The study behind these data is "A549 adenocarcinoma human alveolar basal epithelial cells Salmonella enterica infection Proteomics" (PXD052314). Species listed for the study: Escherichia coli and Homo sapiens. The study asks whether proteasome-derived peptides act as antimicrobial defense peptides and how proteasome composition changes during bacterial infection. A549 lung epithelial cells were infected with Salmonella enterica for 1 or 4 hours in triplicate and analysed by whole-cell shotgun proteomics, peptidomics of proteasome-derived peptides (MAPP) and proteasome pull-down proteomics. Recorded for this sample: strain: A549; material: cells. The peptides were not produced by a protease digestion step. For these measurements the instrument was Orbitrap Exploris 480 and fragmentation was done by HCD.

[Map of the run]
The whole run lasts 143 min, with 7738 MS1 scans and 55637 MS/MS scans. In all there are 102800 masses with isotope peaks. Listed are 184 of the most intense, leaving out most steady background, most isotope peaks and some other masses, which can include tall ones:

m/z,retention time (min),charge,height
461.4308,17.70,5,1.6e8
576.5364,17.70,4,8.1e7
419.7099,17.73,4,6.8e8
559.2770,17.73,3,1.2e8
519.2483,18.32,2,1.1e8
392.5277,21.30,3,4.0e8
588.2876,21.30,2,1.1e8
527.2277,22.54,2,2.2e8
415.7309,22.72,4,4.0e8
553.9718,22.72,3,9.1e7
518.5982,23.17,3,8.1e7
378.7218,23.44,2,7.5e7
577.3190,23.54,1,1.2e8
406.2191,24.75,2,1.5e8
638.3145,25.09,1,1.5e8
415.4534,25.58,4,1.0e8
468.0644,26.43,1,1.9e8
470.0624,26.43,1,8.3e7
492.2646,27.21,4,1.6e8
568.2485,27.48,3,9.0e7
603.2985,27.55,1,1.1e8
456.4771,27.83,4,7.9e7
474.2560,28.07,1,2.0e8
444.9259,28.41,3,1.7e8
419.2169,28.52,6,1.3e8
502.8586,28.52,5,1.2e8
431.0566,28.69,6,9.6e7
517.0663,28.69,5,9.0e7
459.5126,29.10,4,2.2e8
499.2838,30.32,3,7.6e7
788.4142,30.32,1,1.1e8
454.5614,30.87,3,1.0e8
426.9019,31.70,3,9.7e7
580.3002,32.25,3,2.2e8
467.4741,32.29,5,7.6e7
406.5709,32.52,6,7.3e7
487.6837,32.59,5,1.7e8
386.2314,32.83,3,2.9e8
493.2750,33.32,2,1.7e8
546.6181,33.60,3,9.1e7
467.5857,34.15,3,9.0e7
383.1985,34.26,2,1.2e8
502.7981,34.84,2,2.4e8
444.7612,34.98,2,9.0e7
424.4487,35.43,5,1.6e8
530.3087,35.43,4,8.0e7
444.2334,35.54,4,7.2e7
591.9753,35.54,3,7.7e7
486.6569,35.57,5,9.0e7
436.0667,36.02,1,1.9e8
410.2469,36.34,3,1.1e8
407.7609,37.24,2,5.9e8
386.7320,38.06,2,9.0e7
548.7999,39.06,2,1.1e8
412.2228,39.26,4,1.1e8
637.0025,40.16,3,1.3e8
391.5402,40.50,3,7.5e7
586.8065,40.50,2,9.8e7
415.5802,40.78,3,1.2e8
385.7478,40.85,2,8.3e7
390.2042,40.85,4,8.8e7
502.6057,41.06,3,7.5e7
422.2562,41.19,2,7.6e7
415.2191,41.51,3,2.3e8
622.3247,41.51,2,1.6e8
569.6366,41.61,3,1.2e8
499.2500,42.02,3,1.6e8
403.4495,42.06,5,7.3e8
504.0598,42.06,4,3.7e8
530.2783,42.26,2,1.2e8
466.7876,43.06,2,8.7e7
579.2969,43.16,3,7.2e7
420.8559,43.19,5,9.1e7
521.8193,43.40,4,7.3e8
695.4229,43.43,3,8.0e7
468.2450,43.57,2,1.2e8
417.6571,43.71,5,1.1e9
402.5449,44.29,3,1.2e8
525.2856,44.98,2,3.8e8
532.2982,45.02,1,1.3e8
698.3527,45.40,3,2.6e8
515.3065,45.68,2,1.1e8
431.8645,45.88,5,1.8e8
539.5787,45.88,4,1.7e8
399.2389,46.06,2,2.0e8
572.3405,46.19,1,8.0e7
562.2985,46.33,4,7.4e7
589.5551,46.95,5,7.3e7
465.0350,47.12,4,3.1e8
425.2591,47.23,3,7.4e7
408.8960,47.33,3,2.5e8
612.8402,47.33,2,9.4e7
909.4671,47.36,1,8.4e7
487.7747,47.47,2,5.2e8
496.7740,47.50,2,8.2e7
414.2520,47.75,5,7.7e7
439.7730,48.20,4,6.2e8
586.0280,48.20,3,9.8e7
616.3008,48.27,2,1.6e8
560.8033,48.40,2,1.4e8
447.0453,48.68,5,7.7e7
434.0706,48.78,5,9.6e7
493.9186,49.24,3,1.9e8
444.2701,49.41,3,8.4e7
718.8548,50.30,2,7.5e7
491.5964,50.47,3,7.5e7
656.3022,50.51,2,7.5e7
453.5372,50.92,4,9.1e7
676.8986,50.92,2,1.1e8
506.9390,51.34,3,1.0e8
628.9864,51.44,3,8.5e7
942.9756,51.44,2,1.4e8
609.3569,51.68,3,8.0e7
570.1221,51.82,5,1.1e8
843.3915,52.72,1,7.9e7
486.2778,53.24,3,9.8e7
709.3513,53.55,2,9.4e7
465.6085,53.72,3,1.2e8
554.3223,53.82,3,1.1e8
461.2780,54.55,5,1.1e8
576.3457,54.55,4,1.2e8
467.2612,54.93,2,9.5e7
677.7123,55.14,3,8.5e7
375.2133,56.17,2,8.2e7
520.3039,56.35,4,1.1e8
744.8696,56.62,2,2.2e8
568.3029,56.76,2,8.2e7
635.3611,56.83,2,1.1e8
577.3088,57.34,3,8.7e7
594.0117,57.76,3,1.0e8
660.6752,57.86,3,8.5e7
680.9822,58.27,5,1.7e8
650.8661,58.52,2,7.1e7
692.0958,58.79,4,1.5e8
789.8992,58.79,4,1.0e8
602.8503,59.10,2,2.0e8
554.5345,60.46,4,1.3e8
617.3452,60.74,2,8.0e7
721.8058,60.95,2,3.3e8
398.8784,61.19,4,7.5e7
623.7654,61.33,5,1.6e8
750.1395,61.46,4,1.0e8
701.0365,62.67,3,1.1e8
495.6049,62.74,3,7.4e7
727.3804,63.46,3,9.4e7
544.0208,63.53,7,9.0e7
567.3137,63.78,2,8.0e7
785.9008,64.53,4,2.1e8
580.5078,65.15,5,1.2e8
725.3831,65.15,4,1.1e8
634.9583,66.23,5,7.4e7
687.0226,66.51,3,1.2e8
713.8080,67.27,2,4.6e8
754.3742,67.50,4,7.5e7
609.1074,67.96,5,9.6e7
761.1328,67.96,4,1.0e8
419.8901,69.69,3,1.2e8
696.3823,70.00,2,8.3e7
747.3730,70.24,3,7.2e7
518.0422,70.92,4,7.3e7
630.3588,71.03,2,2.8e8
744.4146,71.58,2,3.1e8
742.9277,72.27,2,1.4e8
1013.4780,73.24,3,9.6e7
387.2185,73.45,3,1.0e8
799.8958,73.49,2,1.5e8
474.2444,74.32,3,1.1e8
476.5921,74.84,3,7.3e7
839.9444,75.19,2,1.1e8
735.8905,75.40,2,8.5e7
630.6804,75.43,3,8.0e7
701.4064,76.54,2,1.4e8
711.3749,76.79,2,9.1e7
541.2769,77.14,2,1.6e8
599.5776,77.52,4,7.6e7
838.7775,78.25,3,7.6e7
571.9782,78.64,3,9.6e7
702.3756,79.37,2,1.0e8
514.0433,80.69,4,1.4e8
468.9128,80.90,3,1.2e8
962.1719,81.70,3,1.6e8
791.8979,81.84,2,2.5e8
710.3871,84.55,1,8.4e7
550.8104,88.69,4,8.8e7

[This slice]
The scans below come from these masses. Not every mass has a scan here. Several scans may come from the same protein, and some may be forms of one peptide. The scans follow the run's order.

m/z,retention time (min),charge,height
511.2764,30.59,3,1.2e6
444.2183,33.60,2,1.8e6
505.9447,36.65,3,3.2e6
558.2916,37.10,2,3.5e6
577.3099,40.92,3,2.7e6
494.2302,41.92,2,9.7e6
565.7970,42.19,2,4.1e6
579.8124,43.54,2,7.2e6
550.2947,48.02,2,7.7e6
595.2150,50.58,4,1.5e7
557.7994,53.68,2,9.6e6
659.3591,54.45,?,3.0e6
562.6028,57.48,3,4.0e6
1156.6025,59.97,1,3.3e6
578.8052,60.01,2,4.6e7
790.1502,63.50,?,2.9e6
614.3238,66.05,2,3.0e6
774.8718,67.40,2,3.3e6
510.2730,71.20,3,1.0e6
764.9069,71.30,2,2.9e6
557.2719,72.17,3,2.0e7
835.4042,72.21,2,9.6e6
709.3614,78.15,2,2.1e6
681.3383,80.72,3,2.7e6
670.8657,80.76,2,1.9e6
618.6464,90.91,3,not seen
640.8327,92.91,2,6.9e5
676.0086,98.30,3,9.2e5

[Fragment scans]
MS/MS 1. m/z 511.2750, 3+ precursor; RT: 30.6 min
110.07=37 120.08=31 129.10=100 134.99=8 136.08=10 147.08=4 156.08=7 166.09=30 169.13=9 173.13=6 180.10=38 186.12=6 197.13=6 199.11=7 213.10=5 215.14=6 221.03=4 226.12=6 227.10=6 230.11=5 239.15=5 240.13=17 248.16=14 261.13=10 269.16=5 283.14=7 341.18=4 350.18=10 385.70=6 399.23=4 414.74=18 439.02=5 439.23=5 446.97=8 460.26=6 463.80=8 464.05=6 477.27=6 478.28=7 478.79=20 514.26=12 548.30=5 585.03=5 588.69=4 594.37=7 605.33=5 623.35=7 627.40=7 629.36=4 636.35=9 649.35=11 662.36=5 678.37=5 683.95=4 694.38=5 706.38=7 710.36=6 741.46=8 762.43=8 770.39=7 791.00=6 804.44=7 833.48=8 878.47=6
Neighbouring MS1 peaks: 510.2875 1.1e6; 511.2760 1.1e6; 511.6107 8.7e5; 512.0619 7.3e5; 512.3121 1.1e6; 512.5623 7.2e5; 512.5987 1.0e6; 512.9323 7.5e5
Identified fragments: [(248.16, "y2"), (477.27, "y4"), (548.30, "y5"), (649.35, "y6"), (762.43, "y7"), (833.48, "y8"), (636.35, "y12 2+"), (261.13, "b2"), (350.18, "b6 2+"), (770.39, "b7"), (385.70, "b7 2+"), (180.10, "y3-NH3 2+"), (197.13, "b2-CH4SO"), (439.23, "TTVH internal"), (110.07, "imm(H)")]
Proposed sequence: LM(+15.99)TTVHAITATQKT
Confidence: 0.99
Protein: Glyceraldehyde-3-phosphate dehydrogenase (GAPDH, P04406)

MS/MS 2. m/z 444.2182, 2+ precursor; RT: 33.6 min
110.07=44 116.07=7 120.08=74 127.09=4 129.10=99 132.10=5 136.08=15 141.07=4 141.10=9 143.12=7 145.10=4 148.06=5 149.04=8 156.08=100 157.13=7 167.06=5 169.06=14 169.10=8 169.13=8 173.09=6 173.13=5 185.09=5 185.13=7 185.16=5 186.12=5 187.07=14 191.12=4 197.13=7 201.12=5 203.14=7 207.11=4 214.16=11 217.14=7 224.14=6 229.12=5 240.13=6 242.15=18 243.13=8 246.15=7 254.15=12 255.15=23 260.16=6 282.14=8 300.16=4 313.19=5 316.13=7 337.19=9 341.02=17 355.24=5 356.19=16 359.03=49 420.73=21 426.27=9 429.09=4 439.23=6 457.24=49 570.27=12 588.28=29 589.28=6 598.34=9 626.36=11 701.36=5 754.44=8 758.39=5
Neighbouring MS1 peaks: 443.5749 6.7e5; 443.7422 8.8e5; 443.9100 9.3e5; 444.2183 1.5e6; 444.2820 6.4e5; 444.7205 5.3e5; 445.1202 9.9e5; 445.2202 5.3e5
Identified fragments: [(156.08, "y1"), (255.15, "y2"), (356.19, "y3"), (457.24, "y4"), (588.28, "y5"), (701.36, "y6"), (758.39, "y7"), (187.07, "b2"), (300.16, "b3"), (439.23, "y4-H2O"), (570.27, "y5-H2O"), (169.06, "b2-H2O"), (282.14, "b3-H2O"), (110.07, "imm(H)")]
Proposed sequence: EGLMTTVH
Confidence: 0.99
Protein: Glyceraldehyde-3-phosphate dehydrogenase (GAPDH, P04406) (or a close relative)

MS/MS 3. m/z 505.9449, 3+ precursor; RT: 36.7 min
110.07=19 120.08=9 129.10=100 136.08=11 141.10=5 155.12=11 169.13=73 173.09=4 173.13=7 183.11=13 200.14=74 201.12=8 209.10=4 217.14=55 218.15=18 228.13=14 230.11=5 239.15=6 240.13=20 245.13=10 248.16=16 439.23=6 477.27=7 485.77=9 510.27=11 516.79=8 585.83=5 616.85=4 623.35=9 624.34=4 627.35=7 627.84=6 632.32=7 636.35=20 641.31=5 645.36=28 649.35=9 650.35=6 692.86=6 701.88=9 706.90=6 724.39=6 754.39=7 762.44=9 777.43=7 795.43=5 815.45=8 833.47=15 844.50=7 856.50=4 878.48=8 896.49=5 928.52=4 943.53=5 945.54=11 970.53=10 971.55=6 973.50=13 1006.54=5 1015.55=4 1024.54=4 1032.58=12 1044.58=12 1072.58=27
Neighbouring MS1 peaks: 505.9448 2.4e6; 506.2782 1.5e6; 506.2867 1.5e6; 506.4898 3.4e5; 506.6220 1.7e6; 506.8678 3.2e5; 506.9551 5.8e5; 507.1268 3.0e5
Compared with scan 1, the neutral mass is about 15.99 Da lighter. Shared peaks include scan 1's y2, y4, y6, y7, y8 and y12 2+. Moved by the same mass: scan 1's b2 to 245.13, b7 to 754.39.
Identified fragments: [(248.16, "y2"), (477.27, "y4"), (649.35, "y6"), (762.44, "y7"), (833.47, "y8"), (970.53, "y9"), (485.77, "y9 2+"), (585.83, "y11 2+"), (636.35, "y12 2+"), (701.88, "y13 2+"), (245.13, "b2"), (754.39, "b7"), (632.32, "y6-NH3"), (627.35, "y12-H2O 2+"), (627.84, "y12-NH3 2+"), (692.86, "y13-H2O 2+"), (217.14, "a2"), (439.23, "TTVH internal"), (110.07, "imm(H)")]
Proposed sequence: LMTTVHAITATQKT
Confidence: 0.99
Protein: Glyceraldehyde-3-phosphate dehydrogenase (GAPDH, P04406)

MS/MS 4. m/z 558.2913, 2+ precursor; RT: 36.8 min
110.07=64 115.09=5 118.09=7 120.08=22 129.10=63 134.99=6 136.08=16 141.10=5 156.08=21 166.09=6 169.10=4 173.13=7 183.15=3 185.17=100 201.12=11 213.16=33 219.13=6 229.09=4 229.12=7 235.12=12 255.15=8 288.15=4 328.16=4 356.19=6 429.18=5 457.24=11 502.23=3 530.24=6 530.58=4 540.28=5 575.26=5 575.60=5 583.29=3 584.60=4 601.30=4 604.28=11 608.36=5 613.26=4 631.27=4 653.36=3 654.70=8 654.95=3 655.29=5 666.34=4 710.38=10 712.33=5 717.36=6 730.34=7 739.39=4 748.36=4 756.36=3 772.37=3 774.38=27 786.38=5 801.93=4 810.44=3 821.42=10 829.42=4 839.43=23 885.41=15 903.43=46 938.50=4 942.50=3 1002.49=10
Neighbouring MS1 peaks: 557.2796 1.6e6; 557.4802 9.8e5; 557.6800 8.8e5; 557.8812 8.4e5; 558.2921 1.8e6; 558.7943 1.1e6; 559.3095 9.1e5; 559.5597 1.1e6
Compared with scan 2, this peptide measures about 228.15 Da heavier. Recurring here: scan 2's y1, y2, y3 and y4.
Identified fragments: [(156.08, "y1"), (255.15, "y2"), (356.19, "y3"), (457.24, "y4"), (604.28, "y5"), (717.36, "y6"), (774.38, "y7"), (903.43, "y8"), (1002.49, "y9"), (213.16, "b2"), (540.28, "y5-CH4SO"), (653.36, "y6-CH4SO"), (710.38, "y7-CH4SO"), (839.43, "y8-CH4SO"), (885.41, "y8-H2O"), (938.50, "y9-CH4SO"), (942.50, "b9-H2O"), (185.17, "a2"), (173.13, "TV-CO internal"), (201.12, "TV internal"), (229.12, "VE internal"), (110.07, "imm(H)")]
Proposed sequence: IVEGLM(+15.99)TTVH
Confidence: 0.99
Protein: Glyceraldehyde-3-phosphate dehydrogenase (GAPDH, P04406) (or a close relative)

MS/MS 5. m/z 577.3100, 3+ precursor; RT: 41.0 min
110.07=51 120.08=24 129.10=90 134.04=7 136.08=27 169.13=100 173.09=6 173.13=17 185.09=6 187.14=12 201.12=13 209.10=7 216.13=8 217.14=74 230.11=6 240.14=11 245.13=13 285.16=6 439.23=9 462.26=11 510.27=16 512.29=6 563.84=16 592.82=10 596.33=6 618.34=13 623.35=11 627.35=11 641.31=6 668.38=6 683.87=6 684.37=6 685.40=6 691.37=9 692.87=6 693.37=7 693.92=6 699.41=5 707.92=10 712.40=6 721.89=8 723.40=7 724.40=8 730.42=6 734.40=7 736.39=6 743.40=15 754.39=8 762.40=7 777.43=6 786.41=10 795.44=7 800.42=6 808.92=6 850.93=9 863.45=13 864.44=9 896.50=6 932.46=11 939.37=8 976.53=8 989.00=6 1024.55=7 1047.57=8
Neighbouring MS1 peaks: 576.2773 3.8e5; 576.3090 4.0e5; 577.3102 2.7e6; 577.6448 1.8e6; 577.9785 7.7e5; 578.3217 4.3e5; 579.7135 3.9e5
Relative to scan 3, this peptide measures about 214.10 Da heavier. Recurring here: that scan's b2 and b7. Shifted by that mass: scan 3's y2 to 462.26 (y4 here), y4 to 691.37 (y6 here), y6 to 863.45 (y8 here), y7 to 976.53 (y9 here), y8 to 1047.57 (y10 here).
Identified fragments: [(134.04, "y1"), (462.26, "y4"), (691.37, "y6"), (762.40, "y7"), (863.45, "y8"), (976.53, "y9"), (1047.57, "y10"), (592.82, "y11 2+"), (743.40, "y14 2+"), (808.92, "y15 2+"), (245.13, "b2"), (754.39, "b7"), (683.87, "y13-H2O 2+"), (684.37, "y13-NH3 2+"), (734.40, "y14-H2O 2+"), (736.39, "b7-H2O"), (217.14, "a2"), (439.23, "TTVH internal"), (110.07, "imm(H)")]
Proposed sequence: LMTTVHAITATQKTVD
Confidence: 0.99
Protein: Glyceraldehyde-3-phosphate dehydrogenase (GAPDH, P04406)

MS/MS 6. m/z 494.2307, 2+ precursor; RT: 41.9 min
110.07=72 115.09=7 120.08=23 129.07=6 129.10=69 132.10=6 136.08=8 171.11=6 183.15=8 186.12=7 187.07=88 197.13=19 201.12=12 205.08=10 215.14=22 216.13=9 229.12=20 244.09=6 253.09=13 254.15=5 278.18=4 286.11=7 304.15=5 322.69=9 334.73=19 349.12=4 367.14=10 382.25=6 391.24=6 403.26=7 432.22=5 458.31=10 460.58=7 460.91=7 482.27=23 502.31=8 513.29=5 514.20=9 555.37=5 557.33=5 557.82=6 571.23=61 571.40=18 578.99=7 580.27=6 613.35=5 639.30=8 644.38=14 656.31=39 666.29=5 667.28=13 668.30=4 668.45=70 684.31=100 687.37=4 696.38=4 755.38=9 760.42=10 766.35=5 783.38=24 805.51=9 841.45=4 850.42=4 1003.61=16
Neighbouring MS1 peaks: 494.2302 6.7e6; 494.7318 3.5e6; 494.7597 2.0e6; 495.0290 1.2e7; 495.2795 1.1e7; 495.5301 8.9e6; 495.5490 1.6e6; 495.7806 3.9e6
Identified fragments: [(205.08, "y2"), (304.15, "y3"), (253.09, "b2"), (367.14, "b3"), (514.20, "b4"), (571.23, "b5"), (286.11, "b5 2+"), (684.31, "b6"), (783.38, "b7"), (187.07, "y2-H2O"), (349.12, "b3-H2O"), (666.29, "b6-H2O"), (667.28, "b6-NH3"), (766.35, "b7-NH3"), (656.31, "a6"), (755.38, "a7"), (171.11, "GI internal"), (201.12, "VE-CO internal"), (229.12, "VE internal"), (432.22, "NFGI internal"), (110.07, "imm(H)"), (120.08, "imm(F)")]
Proposed sequence: HDNFGIVEG
Confidence: 0.99
Protein: Glyceraldehyde-3-phosphate dehydrogenase (GAPDH, P04406)

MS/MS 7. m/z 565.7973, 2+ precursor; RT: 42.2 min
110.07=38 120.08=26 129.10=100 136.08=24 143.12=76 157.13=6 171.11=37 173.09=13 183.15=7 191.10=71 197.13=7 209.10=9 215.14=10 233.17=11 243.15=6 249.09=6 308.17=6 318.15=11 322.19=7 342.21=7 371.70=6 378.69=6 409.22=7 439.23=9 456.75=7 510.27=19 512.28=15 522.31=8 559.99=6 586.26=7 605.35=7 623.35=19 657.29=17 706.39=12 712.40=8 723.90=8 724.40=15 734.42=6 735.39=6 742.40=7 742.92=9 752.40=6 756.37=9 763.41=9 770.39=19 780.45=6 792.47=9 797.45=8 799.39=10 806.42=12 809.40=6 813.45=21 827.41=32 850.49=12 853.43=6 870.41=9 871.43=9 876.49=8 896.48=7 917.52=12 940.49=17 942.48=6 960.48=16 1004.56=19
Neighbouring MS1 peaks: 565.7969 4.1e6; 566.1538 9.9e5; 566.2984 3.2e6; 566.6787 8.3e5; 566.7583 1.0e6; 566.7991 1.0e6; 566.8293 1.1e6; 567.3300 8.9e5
Identified fragments: [(191.10, "y2"), (512.28, "y5"), (712.40, "y7"), (813.45, "y8"), (960.48, "y9"), (171.11, "b2"), (318.15, "b3"), (756.37, "b7"), (378.69, "b7 2+"), (827.41, "b8"), (940.49, "b9"), (173.09, "y2-H2O"), (896.48, "y9-CH4SO"), (942.48, "y9-H2O"), (763.41, "b8-CH4SO"), (809.40, "b8-H2O"), (876.49, "b9-CH4SO"), (143.12, "a2"), (197.13, "IT-H2O internal"), (209.10, "HA internal"), (215.14, "IT internal"), (249.09, "M(+15.99)T internal"), (308.17, "VHA internal"), (322.19, "HAI internal"), (409.22, "TVHA internal"), (439.23, "TTVH internal"), (110.07, "imm(H)")]
Proposed sequence: GLM(+15.99)TTVHAITA
Confidence: 0.99
Protein: Glyceraldehyde-3-phosphate dehydrogenase (GAPDH, P04406)

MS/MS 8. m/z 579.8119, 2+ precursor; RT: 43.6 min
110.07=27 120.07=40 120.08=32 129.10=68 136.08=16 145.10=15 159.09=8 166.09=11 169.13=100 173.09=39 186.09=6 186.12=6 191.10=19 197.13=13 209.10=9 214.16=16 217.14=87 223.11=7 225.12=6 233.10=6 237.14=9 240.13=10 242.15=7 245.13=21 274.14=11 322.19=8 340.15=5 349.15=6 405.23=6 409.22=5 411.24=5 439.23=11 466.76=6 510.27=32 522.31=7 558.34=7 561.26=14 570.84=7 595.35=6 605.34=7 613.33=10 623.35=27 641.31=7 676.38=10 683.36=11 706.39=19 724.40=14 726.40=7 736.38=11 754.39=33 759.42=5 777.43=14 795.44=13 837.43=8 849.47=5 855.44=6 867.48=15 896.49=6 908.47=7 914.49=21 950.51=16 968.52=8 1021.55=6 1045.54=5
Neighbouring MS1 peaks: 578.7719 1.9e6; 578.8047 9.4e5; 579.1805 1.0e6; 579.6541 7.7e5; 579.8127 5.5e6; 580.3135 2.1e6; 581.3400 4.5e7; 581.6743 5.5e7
Against scan 3, the neutral mass is about 357.20 Da lighter. The peaks in common include scan 3's b2 and b7. Shifted by that mass: scan 3's y4 to 120.07 (y1 here), y9 to 613.33 (y6 here).
Identified fragments: [(120.07, "y1"), (191.10, "y2"), (613.33, "y6"), (914.49, "y9"), (1045.54, "y10"), (245.13, "b2"), (683.36, "b6"), (754.39, "b7"), (867.48, "b8"), (968.52, "b9"), (173.09, "y2-H2O"), (274.14, "y3-H2O"), (795.44, "y8-H2O"), (896.49, "y9-H2O"), (736.38, "b7-H2O"), (849.47, "b8-H2O"), (950.51, "b9-H2O"), (1021.55, "b10-H2O"), (217.14, "a2"), (726.40, "a7"), (209.10, "HA internal"), (233.10, "MT internal"), (237.14, "VH internal"), (322.19, "HAI internal"), (409.22, "TVHA internal"), (439.23, "TTVH internal"), (110.07, "imm(H)")]
Proposed sequence: LMTTVHAITAT
Confidence: 0.99
Protein: Glyceraldehyde-3-phosphate dehydrogenase (GAPDH, P04406)

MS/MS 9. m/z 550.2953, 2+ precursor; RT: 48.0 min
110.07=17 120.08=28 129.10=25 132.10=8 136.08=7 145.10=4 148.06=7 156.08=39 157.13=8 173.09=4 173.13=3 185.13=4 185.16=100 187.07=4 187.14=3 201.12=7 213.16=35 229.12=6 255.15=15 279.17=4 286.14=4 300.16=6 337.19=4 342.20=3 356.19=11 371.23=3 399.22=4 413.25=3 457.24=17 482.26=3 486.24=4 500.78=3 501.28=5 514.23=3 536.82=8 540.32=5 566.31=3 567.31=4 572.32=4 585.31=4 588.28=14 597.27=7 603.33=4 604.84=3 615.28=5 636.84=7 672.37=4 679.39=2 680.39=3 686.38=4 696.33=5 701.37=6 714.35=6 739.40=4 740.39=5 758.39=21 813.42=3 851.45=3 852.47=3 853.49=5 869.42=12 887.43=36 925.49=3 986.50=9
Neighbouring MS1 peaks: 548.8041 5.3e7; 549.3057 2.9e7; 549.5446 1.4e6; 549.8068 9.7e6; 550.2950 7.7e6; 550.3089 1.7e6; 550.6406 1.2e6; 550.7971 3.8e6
Against scan 4, the neutral mass is about 15.99 Da lighter. The peaks in common include scan 4's b2, y1, y2, y3 and y4. Moved by the same mass: that scan's y5 to 588.28, y6 to 701.37, y7 to 758.39, y8 to 887.43, y9 to 986.50.
Identified fragments: [(156.08, "y1"), (255.15, "y2"), (356.19, "y3"), (457.24, "y4"), (588.28, "y5"), (701.37, "y6"), (758.39, "y7"), (887.43, "y8"), (986.50, "y9"), (213.16, "b2"), (342.20, "b3"), (399.22, "b4"), (869.42, "y8-H2O"), (185.16, "a2"), (371.23, "a4"), (173.13, "TV-CO internal"), (187.07, "EG internal"), (201.12, "TV internal"), (229.12, "VE internal"), (286.14, "VEG internal"), (300.16, "EGL internal"), (110.07, "imm(H)")]
Proposed sequence: IVEGLMTTVH
Confidence: 0.99
Protein: Glyceraldehyde-3-phosphate dehydrogenase (GAPDH, P04406) (or a close relative)

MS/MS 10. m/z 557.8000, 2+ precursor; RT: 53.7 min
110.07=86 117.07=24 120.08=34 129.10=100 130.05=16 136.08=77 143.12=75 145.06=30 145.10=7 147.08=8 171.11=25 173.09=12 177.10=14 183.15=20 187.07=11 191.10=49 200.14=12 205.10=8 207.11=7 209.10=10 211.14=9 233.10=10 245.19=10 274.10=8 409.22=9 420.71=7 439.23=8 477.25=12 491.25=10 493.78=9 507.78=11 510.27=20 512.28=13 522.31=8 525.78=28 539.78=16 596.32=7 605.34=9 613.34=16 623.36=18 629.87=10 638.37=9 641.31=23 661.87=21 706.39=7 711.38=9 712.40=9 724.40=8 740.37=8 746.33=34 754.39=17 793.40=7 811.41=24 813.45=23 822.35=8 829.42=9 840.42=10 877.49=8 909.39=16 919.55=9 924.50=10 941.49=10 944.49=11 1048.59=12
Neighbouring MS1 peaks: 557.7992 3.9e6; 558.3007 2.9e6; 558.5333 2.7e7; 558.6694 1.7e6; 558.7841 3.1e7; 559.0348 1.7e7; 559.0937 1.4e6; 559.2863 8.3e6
Relative to scan 7, the neutral mass is about 15.99 Da lighter. The peaks in common include scan 7's b2, y2, y5, y7 and y8. Moved by the same mass: scan 7's b7 to 740.37, b8 to 811.41, b9 to 924.50, y9 to 944.49.
Identified fragments: [(191.10, "y2"), (512.28, "y5"), (712.40, "y7"), (813.45, "y8"), (944.49, "y9"), (171.11, "b2"), (740.37, "b7"), (811.41, "b8"), (924.50, "b9"), (173.09, "y2-H2O"), (793.40, "b8-H2O"), (143.12, "a2"), (409.22, "TVHA internal"), (439.23, "TTVH internal"), (110.07, "imm(H)")]
Proposed sequence: GLMTTVHAITA
Confidence: 0.99
Protein: Glyceraldehyde-3-phosphate dehydrogenase (GAPDH, P04406)

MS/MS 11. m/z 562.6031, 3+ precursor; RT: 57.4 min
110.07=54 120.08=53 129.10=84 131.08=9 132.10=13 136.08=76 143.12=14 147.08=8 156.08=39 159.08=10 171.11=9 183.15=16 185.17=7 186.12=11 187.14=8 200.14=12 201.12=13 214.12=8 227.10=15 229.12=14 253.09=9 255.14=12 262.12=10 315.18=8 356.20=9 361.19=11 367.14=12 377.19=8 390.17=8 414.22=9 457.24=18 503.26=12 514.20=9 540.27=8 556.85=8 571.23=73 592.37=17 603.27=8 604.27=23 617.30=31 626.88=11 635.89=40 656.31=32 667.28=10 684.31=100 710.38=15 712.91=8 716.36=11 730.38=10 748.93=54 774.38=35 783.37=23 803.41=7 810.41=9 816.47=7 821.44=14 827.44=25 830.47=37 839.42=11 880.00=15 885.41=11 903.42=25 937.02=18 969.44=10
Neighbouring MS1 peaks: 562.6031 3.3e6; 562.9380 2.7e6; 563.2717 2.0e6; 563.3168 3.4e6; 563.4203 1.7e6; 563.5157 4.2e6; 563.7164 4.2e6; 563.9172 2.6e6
Relative to scan 4, this peptide measures about 570.22 Da heavier. Recurring here: scan 4's y1, y2, y3, y4, y5, y7 and y8. Shifted by that mass: that scan's b2 to 783.37 (b7 here).
Identified fragments: [(156.08, "y1"), (255.14, "y2"), (356.20, "y3"), (457.24, "y4"), (604.27, "y5"), (774.38, "y7"), (903.42, "y8"), (253.09, "b2"), (367.14, "b3"), (514.20, "b4"), (571.23, "b5"), (684.31, "b6"), (783.37, "b7"), (969.44, "b9"), (710.38, "y7-CH4SO"), (839.42, "y8-CH4SO"), (885.41, "y8-H2O"), (667.28, "b6-NH3"), (656.31, "a6"), (110.07, "imm(H)"), (120.08, "imm(F)")]
Proposed sequence: HDNFGIVEGLM(+15.99)TTVH
Confidence: 0.99
Protein: Glyceraldehyde-3-phosphate dehydrogenase (GAPDH, P04406)

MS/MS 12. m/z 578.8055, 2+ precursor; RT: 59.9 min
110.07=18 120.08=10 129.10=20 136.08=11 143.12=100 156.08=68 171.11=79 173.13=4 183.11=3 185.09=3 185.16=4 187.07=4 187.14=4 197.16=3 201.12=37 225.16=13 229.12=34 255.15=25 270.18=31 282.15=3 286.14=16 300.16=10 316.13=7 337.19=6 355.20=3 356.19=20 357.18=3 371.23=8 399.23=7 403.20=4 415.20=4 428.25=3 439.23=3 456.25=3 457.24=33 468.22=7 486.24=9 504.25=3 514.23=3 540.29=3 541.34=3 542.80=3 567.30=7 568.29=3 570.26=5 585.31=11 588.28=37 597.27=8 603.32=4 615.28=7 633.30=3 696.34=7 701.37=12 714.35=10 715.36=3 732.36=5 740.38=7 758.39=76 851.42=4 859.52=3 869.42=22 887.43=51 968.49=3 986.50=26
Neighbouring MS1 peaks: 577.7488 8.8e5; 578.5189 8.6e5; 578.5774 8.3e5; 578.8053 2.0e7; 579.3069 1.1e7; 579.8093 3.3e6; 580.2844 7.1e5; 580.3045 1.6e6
Against scan 9, this peptide measures about 57.02 Da heavier. Recurring here: scan 9's y2, y3, y4, y5, y6, y7, y8 and y9. Shifted by that mass: scan 9's b2 to 270.18 (b3 here), b3 to 399.23 (b4 here), b4 to 456.25 (b5 here).
Identified fragments: [(156.08, "y1"), (255.15, "y2"), (356.19, "y3"), (457.24, "y4"), (588.28, "y5"), (701.37, "y6"), (758.39, "y7"), (887.43, "y8"), (986.50, "y9"), (171.11, "b2"), (270.18, "b3"), (399.23, "b4"), (456.25, "b5"), (439.23, "y4-H2O"), (740.38, "y7-H2O"), (869.42, "y8-H2O"), (968.49, "y9-H2O"), (143.12, "a2"), (371.23, "a4"), (428.25, "a5"), (173.13, "TV-CO internal"), (183.11, "TV-H2O internal"), (187.07, "EG internal"), (201.12, "TV internal"), (229.12, "VE internal"), (282.15, "EGL-H2O internal"), (286.14, "VEG internal"), (300.16, "EGL internal"), (403.20, "GLMT internal"), (110.07, "imm(H)")]
Proposed sequence: GIVEGLMTTVH
Confidence: 0.99
Protein: Glyceraldehyde-3-phosphate dehydrogenase (GAPDH, P04406) (or a close relative)

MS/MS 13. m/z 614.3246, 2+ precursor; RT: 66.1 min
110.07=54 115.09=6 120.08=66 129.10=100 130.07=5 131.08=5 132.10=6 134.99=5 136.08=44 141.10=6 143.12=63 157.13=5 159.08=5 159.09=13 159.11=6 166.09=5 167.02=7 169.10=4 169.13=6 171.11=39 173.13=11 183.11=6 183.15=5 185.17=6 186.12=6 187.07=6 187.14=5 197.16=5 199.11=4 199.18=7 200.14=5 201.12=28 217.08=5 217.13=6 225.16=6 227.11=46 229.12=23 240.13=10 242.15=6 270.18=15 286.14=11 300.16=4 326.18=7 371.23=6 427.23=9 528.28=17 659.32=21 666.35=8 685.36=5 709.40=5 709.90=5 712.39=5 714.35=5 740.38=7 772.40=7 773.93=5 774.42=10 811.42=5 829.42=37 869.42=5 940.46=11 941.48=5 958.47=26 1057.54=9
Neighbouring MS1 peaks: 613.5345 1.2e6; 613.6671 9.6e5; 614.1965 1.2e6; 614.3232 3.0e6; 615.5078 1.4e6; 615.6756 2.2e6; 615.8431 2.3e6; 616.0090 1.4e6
Against scan 12, this peptide measures about 71.04 Da heavier. Shared peaks include that scan's b2 and b3. Shifted by that mass: that scan's y1 to 227.11 (y2 here), y2 to 326.18 (y3 here), y3 to 427.23 (y4 here), y4 to 528.28 (y5 here), y5 to 659.32 (y6 here).
Identified fragments: [(227.11, "y2"), (326.18, "y3"), (427.23, "y4"), (528.28, "y5"), (659.32, "y6"), (772.40, "y7"), (829.42, "y8"), (958.47, "y9"), (1057.54, "y10"), (171.11, "b2"), (270.18, "b3"), (940.46, "y9-H2O"), (143.12, "a2"), (159.08, "EG-CO internal"), (173.13, "TV-CO internal"), (183.11, "TV-H2O internal"), (187.07, "EG internal"), (201.12, "TV internal"), (229.12, "VE internal"), (286.14, "VEG internal"), (300.16, "EGL internal"), (110.07, "imm(H)")]
Proposed sequence: GIVEGLMTTVHA
Confidence: 0.99
Protein: Glyceraldehyde-3-phosphate dehydrogenase (GAPDH, P04406)

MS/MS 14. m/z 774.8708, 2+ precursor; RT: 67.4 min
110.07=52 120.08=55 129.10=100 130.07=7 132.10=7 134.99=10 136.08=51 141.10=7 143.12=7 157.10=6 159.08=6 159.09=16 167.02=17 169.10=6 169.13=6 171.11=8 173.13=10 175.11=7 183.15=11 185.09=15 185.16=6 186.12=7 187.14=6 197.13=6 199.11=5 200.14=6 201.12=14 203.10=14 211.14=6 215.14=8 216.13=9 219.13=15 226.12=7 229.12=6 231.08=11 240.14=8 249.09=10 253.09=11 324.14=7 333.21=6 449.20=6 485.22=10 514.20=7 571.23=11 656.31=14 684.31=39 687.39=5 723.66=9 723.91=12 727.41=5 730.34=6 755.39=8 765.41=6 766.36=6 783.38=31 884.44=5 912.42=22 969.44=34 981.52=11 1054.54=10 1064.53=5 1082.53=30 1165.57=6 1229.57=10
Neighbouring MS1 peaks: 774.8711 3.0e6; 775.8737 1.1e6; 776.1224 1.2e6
Relative to scan 11, this peptide measures about 137.06 Da lighter. Recurring here: that scan's b2, b4, b5, b6, b7 and b9. Moved by the same mass: that scan's y3 to 219.13 (y2 here), y8 to 766.36 (y7 here).
Identified fragments: [(219.13, "y2"), (766.36, "y7"), (253.09, "b2"), (514.20, "b4"), (571.23, "b5"), (684.31, "b6"), (783.38, "b7"), (912.42, "b8"), (969.44, "b9"), (485.22, "b9 2+"), (1082.53, "b10"), (1229.57, "b11"), (201.12, "y2-H2O"), (449.20, "y4-H2O"), (1064.53, "b10-H2O"), (1165.57, "b11-CH4SO"), (656.31, "a6"), (755.39, "a7"), (1054.54, "a10"), (143.12, "GI-CO internal"), (171.11, "GI internal"), (175.11, "TT-CO internal"), (185.09, "TT-H2O internal"), (203.10, "TT internal"), (229.12, "VE internal"), (231.08, "M(+15.99)T-H2O internal"), (249.09, "M(+15.99)T internal"), (110.07, "imm(H)"), (120.08, "imm(F)")]
Proposed sequence: HDNFGIVEGLM(+15.99)TTV
Confidence: 0.99
Protein: Glyceraldehyde-3-phosphate dehydrogenase (GAPDH, P04406)

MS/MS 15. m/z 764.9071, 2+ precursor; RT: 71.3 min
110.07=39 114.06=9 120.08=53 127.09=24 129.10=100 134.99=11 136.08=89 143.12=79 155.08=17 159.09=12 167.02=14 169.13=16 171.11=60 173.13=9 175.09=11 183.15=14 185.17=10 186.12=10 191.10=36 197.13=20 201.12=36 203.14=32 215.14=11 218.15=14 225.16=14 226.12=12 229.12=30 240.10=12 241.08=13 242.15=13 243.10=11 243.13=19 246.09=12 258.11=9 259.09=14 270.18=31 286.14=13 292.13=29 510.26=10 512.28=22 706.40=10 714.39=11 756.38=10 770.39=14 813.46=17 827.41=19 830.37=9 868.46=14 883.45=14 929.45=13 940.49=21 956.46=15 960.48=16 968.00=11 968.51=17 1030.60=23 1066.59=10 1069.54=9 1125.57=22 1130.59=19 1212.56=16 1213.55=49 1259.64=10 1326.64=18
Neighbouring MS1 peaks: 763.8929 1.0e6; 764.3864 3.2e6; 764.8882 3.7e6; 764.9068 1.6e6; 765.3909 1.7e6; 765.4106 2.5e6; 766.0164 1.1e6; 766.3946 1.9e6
Compared with scan 7, this peptide measures about 398.22 Da heavier. Recurring here: scan 7's b2, y2, y5, y8 and y9.
Identified fragments: [(191.10, "y2"), (512.28, "y5"), (813.46, "y8"), (960.48, "y9"), (1130.59, "y11"), (1259.64, "y12"), (171.11, "b2"), (270.18, "b3"), (1066.59, "y11-CH4SO"), (143.12, "a2"), (286.14, "VEG internal"), (110.07, "imm(H)")]
Proposed sequence: GIVEGLM(+15.99)TTVHAITA
Confidence: 0.99
Protein: Glyceraldehyde-3-phosphate dehydrogenase (GAPDH, P04406)

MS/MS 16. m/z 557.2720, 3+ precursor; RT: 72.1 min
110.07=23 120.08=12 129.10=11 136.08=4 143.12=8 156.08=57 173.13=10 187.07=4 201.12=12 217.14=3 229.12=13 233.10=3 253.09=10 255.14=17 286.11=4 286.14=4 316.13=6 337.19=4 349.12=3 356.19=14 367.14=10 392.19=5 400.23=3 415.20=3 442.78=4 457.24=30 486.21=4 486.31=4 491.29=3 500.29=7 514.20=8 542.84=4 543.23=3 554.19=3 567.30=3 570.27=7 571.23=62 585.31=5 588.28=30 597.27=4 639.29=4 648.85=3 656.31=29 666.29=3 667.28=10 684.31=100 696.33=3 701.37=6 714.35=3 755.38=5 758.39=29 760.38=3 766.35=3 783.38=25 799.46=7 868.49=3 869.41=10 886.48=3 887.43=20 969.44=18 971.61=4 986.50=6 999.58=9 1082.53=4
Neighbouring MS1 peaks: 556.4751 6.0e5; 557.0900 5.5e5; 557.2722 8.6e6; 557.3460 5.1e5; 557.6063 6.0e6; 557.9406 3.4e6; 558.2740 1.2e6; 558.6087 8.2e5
Compared with scan 11, the neutral mass is about 15.99 Da lighter. Shared peaks include scan 11's b5, b6, b7, b9, y1, y2, y3 and y4. Shifted by that mass: that scan's y5 to 588.28, y7 to 758.39, y8 to 887.43.
Identified fragments: [(156.08, "y1"), (255.14, "y2"), (356.19, "y3"), (457.24, "y4"), (588.28, "y5"), (701.37, "y6"), (758.39, "y7"), (887.43, "y8"), (986.50, "y9"), (253.09, "b2"), (367.14, "b3"), (514.20, "b4"), (571.23, "b5"), (286.11, "b5 2+"), (684.31, "b6"), (783.38, "b7"), (392.19, "b7 2+"), (969.44, "b9"), (1082.53, "b10"), (570.27, "y5-H2O"), (869.41, "y8-H2O"), (349.12, "b3-H2O"), (554.19, "b5-NH3"), (667.28, "b6-NH3"), (766.35, "b7-NH3"), (486.21, "a4"), (543.23, "a5"), (656.31, "a6"), (755.38, "a7"), (173.13, "TV-CO internal"), (187.07, "EG internal"), (201.12, "TV internal"), (229.12, "VE internal"), (233.10, "MT internal"), (286.14, "VEG internal"), (110.07, "imm(H)"), (120.08, "imm(F)")]
Proposed sequence: HDNFGIVEGLMTTVH
Confidence: 0.99
Protein: Glyceraldehyde-3-phosphate dehydrogenase (GAPDH, P04406)

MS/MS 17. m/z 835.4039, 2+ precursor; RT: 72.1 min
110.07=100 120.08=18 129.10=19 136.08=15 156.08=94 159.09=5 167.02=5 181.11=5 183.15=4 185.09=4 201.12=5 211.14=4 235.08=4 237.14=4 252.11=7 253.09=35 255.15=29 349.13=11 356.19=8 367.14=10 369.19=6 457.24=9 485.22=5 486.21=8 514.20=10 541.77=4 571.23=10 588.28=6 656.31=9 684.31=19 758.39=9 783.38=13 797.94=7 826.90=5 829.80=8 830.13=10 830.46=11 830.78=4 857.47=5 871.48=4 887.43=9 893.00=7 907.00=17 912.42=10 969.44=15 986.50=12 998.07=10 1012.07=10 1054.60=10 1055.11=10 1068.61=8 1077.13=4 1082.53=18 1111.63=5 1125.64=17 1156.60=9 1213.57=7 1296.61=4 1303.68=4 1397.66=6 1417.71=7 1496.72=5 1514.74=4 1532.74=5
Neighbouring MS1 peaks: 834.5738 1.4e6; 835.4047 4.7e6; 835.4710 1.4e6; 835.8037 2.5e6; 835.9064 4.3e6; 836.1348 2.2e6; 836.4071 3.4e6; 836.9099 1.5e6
The same neutral mass as scan 16, in a different charge state and at about the same time. Shared peaks include that scan's y1, y2, y3, y4, y5, y7, y8 and y9.
Identified fragments: [(156.08, "y1"), (255.15, "y2"), (356.19, "y3"), (457.24, "y4"), (588.28, "y5"), (758.39, "y7"), (887.43, "y8"), (986.50, "y9"), (1156.60, "y11"), (1303.68, "y12"), (1417.71, "y13"), (1532.74, "y14"), (253.09, "b2"), (367.14, "b3"), (514.20, "b4"), (571.23, "b5"), (684.31, "b6"), (783.38, "b7"), (912.42, "b8"), (969.44, "b9"), (485.22, "b9 2+"), (1082.53, "b10"), (541.77, "b10 2+"), (1213.57, "b11"), (1514.74, "b14"), (237.14, "y2-H2O"), (235.08, "b2-H2O"), (349.13, "b3-H2O"), (1296.61, "b12-H2O"), (1397.66, "b13-H2O"), (1496.72, "b14-H2O"), (486.21, "a4"), (656.31, "a6"), (201.12, "TV internal"), (110.07, "imm(H)"), (120.08, "imm(F)")]
Proposed sequence: HDNFGIVEGLMTTVH
Confidence: 0.99
Protein: Glyceraldehyde-3-phosphate dehydrogenase (GAPDH, P04406)

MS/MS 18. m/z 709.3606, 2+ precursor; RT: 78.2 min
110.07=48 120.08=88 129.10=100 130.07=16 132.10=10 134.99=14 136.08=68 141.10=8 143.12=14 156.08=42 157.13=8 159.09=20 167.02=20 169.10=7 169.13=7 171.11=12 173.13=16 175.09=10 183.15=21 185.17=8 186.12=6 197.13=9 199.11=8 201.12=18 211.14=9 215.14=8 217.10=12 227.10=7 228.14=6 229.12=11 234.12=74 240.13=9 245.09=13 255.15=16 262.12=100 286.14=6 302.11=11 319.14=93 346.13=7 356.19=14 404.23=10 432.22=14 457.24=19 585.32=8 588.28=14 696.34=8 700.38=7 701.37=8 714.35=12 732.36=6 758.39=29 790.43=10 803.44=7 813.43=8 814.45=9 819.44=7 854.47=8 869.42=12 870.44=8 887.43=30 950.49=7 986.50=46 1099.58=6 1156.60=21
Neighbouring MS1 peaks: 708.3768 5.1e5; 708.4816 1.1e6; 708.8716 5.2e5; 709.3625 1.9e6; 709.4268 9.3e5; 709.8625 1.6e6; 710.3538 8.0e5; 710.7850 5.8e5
Against scan 17, this peptide measures about 252.09 Da lighter. Recurring here: that scan's y2, y3, y4, y5, y7, y8, y9 and y11. Moved by the same mass: that scan's b4 to 262.12 (b2 here), b5 to 319.14 (b3 here), b6 to 432.22 (b4 here).
Identified fragments: [(156.08, "y1"), (255.15, "y2"), (356.19, "y3"), (457.24, "y4"), (588.28, "y5"), (701.37, "y6"), (758.39, "y7"), (887.43, "y8"), (986.50, "y9"), (1099.58, "y10"), (1156.60, "y11"), (262.12, "b2"), (319.14, "b3"), (432.22, "b4"), (869.42, "y8-H2O"), (245.09, "b2-NH3"), (302.11, "b3-NH3"), (234.12, "a2"), (404.23, "a4"), (143.12, "GI-CO internal"), (171.11, "GI internal"), (173.13, "TV-CO internal"), (201.12, "TV internal"), (229.12, "VE internal"), (286.14, "VEG internal"), (110.07, "imm(H)"), (120.08, "imm(F)")]
Proposed sequence: NFGIVEGLMTTVH
Confidence: 0.99
Protein: Glyceraldehyde-3-phosphate dehydrogenase (GAPDH, P04406)

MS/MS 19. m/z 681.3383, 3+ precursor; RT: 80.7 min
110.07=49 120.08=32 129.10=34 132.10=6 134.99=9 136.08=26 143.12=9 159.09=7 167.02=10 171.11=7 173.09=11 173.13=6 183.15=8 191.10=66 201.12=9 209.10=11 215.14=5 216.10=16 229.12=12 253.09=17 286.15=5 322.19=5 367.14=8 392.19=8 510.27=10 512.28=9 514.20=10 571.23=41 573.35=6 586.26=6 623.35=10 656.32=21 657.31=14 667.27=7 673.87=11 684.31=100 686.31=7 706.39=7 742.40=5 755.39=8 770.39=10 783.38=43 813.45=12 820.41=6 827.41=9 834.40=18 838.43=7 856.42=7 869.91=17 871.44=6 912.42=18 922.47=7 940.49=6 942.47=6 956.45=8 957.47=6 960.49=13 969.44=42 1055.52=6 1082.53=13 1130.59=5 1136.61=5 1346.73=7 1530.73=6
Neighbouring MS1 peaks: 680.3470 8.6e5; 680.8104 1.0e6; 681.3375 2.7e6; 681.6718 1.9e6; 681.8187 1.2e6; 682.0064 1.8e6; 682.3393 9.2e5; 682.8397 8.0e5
Against scan 11, the neutral mass is about 356.21 Da heavier. Recurring here: scan 11's b2, b3, b4, b5, b6, b7 and b9. Moved by the same mass: that scan's y1 to 512.28 (y5 here), y4 to 813.45 (y8 here), y5 to 960.49 (y9 here), y7 to 1130.59 (y11 here).
Identified fragments: [(191.10, "y2"), (512.28, "y5"), (813.45, "y8"), (960.49, "y9"), (1130.59, "y11"), (253.09, "b2"), (367.14, "b3"), (514.20, "b4"), (571.23, "b5"), (684.31, "b6"), (783.38, "b7"), (392.19, "b7 2+"), (912.42, "b8"), (969.44, "b9"), (1082.53, "b10"), (1530.73, "b14"), (834.40, "b15 2+"), (869.91, "b16 2+"), (173.09, "y2-H2O"), (942.47, "y9-H2O"), (656.32, "a6"), (755.39, "a7"), (143.12, "GI-CO internal"), (171.11, "GI internal"), (173.13, "TV-CO internal"), (201.12, "TV internal"), (209.10, "HA internal"), (215.14, "IT internal"), (229.12, "VE internal"), (322.19, "HAI internal"), (110.07, "imm(H)"), (120.08, "imm(F)")]
Proposed sequence: HDNFGIVEGLM(+15.99)TTVHAITA
Confidence: 0.99
Protein: Glyceraldehyde-3-phosphate dehydrogenase (GAPDH, P04406)

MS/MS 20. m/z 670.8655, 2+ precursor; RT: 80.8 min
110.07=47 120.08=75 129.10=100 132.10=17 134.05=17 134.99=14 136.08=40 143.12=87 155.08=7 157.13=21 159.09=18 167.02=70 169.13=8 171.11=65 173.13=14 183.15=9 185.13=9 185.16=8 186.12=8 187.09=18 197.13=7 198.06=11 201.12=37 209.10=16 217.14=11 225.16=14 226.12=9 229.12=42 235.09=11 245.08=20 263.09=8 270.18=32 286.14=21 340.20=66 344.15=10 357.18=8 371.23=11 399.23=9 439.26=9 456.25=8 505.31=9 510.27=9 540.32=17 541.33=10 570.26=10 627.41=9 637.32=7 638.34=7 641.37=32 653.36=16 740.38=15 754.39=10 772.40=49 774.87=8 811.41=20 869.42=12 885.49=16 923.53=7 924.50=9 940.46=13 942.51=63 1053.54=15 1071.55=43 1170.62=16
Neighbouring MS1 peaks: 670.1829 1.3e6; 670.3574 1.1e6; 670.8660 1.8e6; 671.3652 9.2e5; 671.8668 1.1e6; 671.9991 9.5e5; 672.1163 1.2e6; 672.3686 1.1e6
Compared with scan 13, the neutral mass is about 113.08 Da heavier. Recurring here: scan 13's b2 and b3. Moved by the same mass: that scan's y2 to 340.20 (y3 here), y3 to 439.26 (y4 here), y4 to 540.32 (y5 here), y5 to 641.37 (y6 here), y6 to 772.40 (y7 here).
Identified fragments: [(132.10, "y1"), (340.20, "y3"), (439.26, "y4"), (540.32, "y5"), (641.37, "y6"), (772.40, "y7"), (885.49, "y8"), (942.51, "y9"), (1071.55, "y10"), (1170.62, "y11"), (171.11, "b2"), (270.18, "b3"), (399.23, "b4"), (456.25, "b5"), (185.13, "y2-H2O"), (754.39, "y7-H2O"), (924.50, "y9-H2O"), (1053.54, "y10-H2O"), (143.12, "a2"), (371.23, "a4"), (173.13, "TV-CO internal"), (201.12, "TV internal"), (209.10, "HA internal"), (229.12, "VE internal"), (286.14, "VEG internal"), (110.07, "imm(H)")]
Proposed sequence: GIVEGLMTTVHAI
Confidence: 0.99
Protein: Glyceraldehyde-3-phosphate dehydrogenase (GAPDH, P04406)

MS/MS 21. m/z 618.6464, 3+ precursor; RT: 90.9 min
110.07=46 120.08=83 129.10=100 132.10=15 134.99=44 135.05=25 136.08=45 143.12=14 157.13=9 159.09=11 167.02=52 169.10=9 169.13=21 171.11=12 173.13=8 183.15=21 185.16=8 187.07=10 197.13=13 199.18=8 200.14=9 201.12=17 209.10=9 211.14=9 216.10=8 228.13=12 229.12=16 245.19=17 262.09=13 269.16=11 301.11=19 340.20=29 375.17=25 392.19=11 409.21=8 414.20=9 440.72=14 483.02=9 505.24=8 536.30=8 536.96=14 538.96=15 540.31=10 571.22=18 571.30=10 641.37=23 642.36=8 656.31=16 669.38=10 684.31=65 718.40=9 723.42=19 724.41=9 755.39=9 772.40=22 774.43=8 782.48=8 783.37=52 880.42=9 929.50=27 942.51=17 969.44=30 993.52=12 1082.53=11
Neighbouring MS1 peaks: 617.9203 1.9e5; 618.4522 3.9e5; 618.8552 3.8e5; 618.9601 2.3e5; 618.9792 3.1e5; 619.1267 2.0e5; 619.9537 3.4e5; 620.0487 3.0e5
Relative to scan 16, this peptide measures about 184.12 Da heavier. Shared peaks include that scan's b5, b6, b7, b7 2+, b9 and b10. Shifted by that mass: scan 16's y1 to 340.20 (y3 here), y3 to 540.31 (y5 here), y4 to 641.37 (y6 here), y5 to 772.40 (y7 here), y7 to 942.51 (y9 here).
Identified fragments: [(132.10, "y1"), (340.20, "y3"), (540.31, "y5"), (641.37, "y6"), (772.40, "y7"), (942.51, "y9"), (642.36, "y12 2+"), (571.22, "b5"), (684.31, "b6"), (783.37, "b7"), (392.19, "b7 2+"), (969.44, "b9"), (1082.53, "b10"), (656.31, "a6"), (110.07, "imm(H)"), (120.08, "imm(F)")]
Proposed sequence: HDNFGIVEGLMTTVHAI
Confidence: 0.99
Protein: Glyceraldehyde-3-phosphate dehydrogenase (GAPDH, P04406)

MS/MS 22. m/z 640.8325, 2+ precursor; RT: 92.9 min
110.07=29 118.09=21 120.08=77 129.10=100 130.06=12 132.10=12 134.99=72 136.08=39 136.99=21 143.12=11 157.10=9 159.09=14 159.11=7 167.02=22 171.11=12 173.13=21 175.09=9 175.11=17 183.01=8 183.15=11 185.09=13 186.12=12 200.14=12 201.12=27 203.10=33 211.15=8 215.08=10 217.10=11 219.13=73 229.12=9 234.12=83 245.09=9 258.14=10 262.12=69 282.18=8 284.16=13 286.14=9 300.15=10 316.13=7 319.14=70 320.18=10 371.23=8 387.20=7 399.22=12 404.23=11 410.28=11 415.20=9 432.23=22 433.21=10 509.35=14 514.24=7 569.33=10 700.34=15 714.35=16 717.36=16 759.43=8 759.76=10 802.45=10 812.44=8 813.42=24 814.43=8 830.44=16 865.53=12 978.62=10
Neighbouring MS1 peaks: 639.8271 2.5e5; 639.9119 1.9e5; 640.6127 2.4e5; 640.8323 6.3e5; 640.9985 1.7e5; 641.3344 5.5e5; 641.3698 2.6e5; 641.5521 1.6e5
Against scan 18, the neutral mass is about 137.06 Da lighter. Recurring here: that scan's b2, b3 and b4. Shifted by that mass: that scan's y2 to 118.09 (y1 here), y3 to 219.13 (y2 here), y4 to 320.18 (y3 here).
Identified fragments: [(118.09, "y1"), (219.13, "y2"), (320.18, "y3"), (262.12, "b2"), (319.14, "b3"), (432.23, "b4"), (717.36, "b7"), (830.44, "b8"), (201.12, "y2-H2O"), (433.21, "y4-H2O"), (245.09, "b2-NH3"), (415.20, "b4-NH3"), (700.34, "b7-NH3"), (812.44, "b8-H2O"), (813.42, "b8-NH3"), (234.12, "a2"), (404.23, "a4"), (802.45, "a8"), (143.12, "GI-CO internal"), (171.11, "GI internal"), (175.11, "TT-CO internal"), (185.09, "TT-H2O internal"), (203.10, "TT internal"), (229.12, "VE internal"), (286.14, "VEG internal"), (300.15, "EGL internal"), (399.22, "GIVE internal"), (120.08, "imm(F)")]
Proposed sequence: NFGIVEGLMTTV
Confidence: 0.99
Protein: Glyceraldehyde-3-phosphate dehydrogenase (GAPDH, P04406)

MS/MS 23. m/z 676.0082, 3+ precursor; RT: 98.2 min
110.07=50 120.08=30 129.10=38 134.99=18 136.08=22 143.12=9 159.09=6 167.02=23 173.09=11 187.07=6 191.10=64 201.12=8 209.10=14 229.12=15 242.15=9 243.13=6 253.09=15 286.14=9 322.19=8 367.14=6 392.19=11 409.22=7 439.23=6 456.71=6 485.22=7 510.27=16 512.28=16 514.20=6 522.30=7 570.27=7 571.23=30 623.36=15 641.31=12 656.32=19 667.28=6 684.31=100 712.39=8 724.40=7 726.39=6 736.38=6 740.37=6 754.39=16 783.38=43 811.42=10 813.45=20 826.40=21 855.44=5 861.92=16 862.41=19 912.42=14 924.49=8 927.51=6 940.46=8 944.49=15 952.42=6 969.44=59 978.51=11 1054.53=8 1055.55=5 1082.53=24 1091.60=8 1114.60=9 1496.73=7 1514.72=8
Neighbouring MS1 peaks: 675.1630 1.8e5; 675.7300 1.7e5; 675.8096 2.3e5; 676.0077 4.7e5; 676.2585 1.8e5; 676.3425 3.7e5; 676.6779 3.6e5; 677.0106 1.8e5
Relative to scan 19, the neutral mass is about 15.99 Da lighter. Recurring here: that scan's b7, b7 2+, b8, b9, b10, y2, y5 and y8. Moved by the same mass, divided by the ion's charge: scan 19's b14 to 1514.72, b15 2+ to 826.40, b16 2+ to 861.92, y9 to 944.49, y11 to 1114.60.
Identified fragments: [(191.10, "y2"), (512.28, "y5"), (712.39, "y7"), (813.45, "y8"), (944.49, "y9"), (1114.60, "y11"), (253.09, "b2"), (367.14, "b3"), (514.20, "b4"), (571.23, "b5"), (684.31, "b6"), (783.38, "b7"), (392.19, "b7 2+"), (912.42, "b8"), (456.71, "b8 2+"), (969.44, "b9"), (485.22, "b9 2+"), (1082.53, "b10"), (1514.72, "b14"), (826.40, "b15 2+"), (861.92, "b16 2+"), (173.09, "y2-H2O"), (952.42, "b9-NH3"), (1496.73, "b14-H2O"), (656.32, "a6"), (1054.53, "a10"), (187.07, "EG internal"), (201.12, "TV internal"), (209.10, "HA internal"), (229.12, "VE internal"), (322.19, "HAI internal"), (409.22, "TVHA internal"), (439.23, "TTVH internal"), (110.07, "imm(H)"), (120.08, "imm(F)")]
Proposed sequence: HDNFGIVEGLMTTVHAITA
Confidence: 0.99
Protein: Glyceraldehyde-3-phosphate dehydrogenase (GAPDH, P04406)

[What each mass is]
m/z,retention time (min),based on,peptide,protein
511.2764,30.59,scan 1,LM(+15.99)TTVHAITATQKT,GAPDH
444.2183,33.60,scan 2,EGLMTTVH,GAPDH (or a close relative)
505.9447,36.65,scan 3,LMTTVHAITATQKT,GAPDH
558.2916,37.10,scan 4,IVEGLM(+15.99)TTVH,GAPDH (or a close relative)
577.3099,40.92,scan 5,LMTTVHAITATQKTVD,GAPDH
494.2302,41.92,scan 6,HDNFGIVEG,GAPDH
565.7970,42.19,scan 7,GLM(+15.99)TTVHAITA,GAPDH
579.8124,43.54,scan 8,LMTTVHAITAT,GAPDH
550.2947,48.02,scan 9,IVEGLMTTVH,GAPDH (or a close relative)
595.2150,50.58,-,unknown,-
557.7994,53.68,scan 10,GLMTTVHAITA,GAPDH
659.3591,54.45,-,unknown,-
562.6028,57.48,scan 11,HDNFGIVEGLM(+15.99)TTVH,GAPDH
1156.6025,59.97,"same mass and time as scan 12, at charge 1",GIVEGLMTTVH,GAPDH (or a close relative)
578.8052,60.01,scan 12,GIVEGLMTTVH,GAPDH (or a close relative)
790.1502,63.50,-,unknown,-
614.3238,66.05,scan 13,GIVEGLMTTVHA,GAPDH
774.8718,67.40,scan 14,HDNFGIVEGLM(+15.99)TTV,GAPDH
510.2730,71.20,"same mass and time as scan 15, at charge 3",GIVEGLM(+15.99)TTVHAITA,GAPDH
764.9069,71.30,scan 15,GIVEGLM(+15.99)TTVHAITA,GAPDH
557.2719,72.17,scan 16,HDNFGIVEGLMTTVH,GAPDH
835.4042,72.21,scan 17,HDNFGIVEGLMTTVH,GAPDH
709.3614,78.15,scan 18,NFGIVEGLMTTVH,GAPDH
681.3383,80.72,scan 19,HDNFGIVEGLM(+15.99)TTVHAITA,GAPDH
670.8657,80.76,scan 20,GIVEGLMTTVHAI,GAPDH
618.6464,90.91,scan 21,HDNFGIVEGLMTTVHAI,GAPDH
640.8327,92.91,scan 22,NFGIVEGLMTTV,GAPDH
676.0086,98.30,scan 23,HDNFGIVEGLMTTVHAITA,GAPDH

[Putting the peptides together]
- Scans 1, 2, 3, 4, 5, 6, 7, 8, 9, 10, 11, 12, 13, 14, 15, 16, 17, 18, 19, 20, 21, 22 and 23: 17 peptides of Glyceraldehyde-3-phosphate dehydrogenase (GAPDH, P04406). These scans cover residues 165-189 of its 335 residues. 3 of the peptides could also come from a close relative.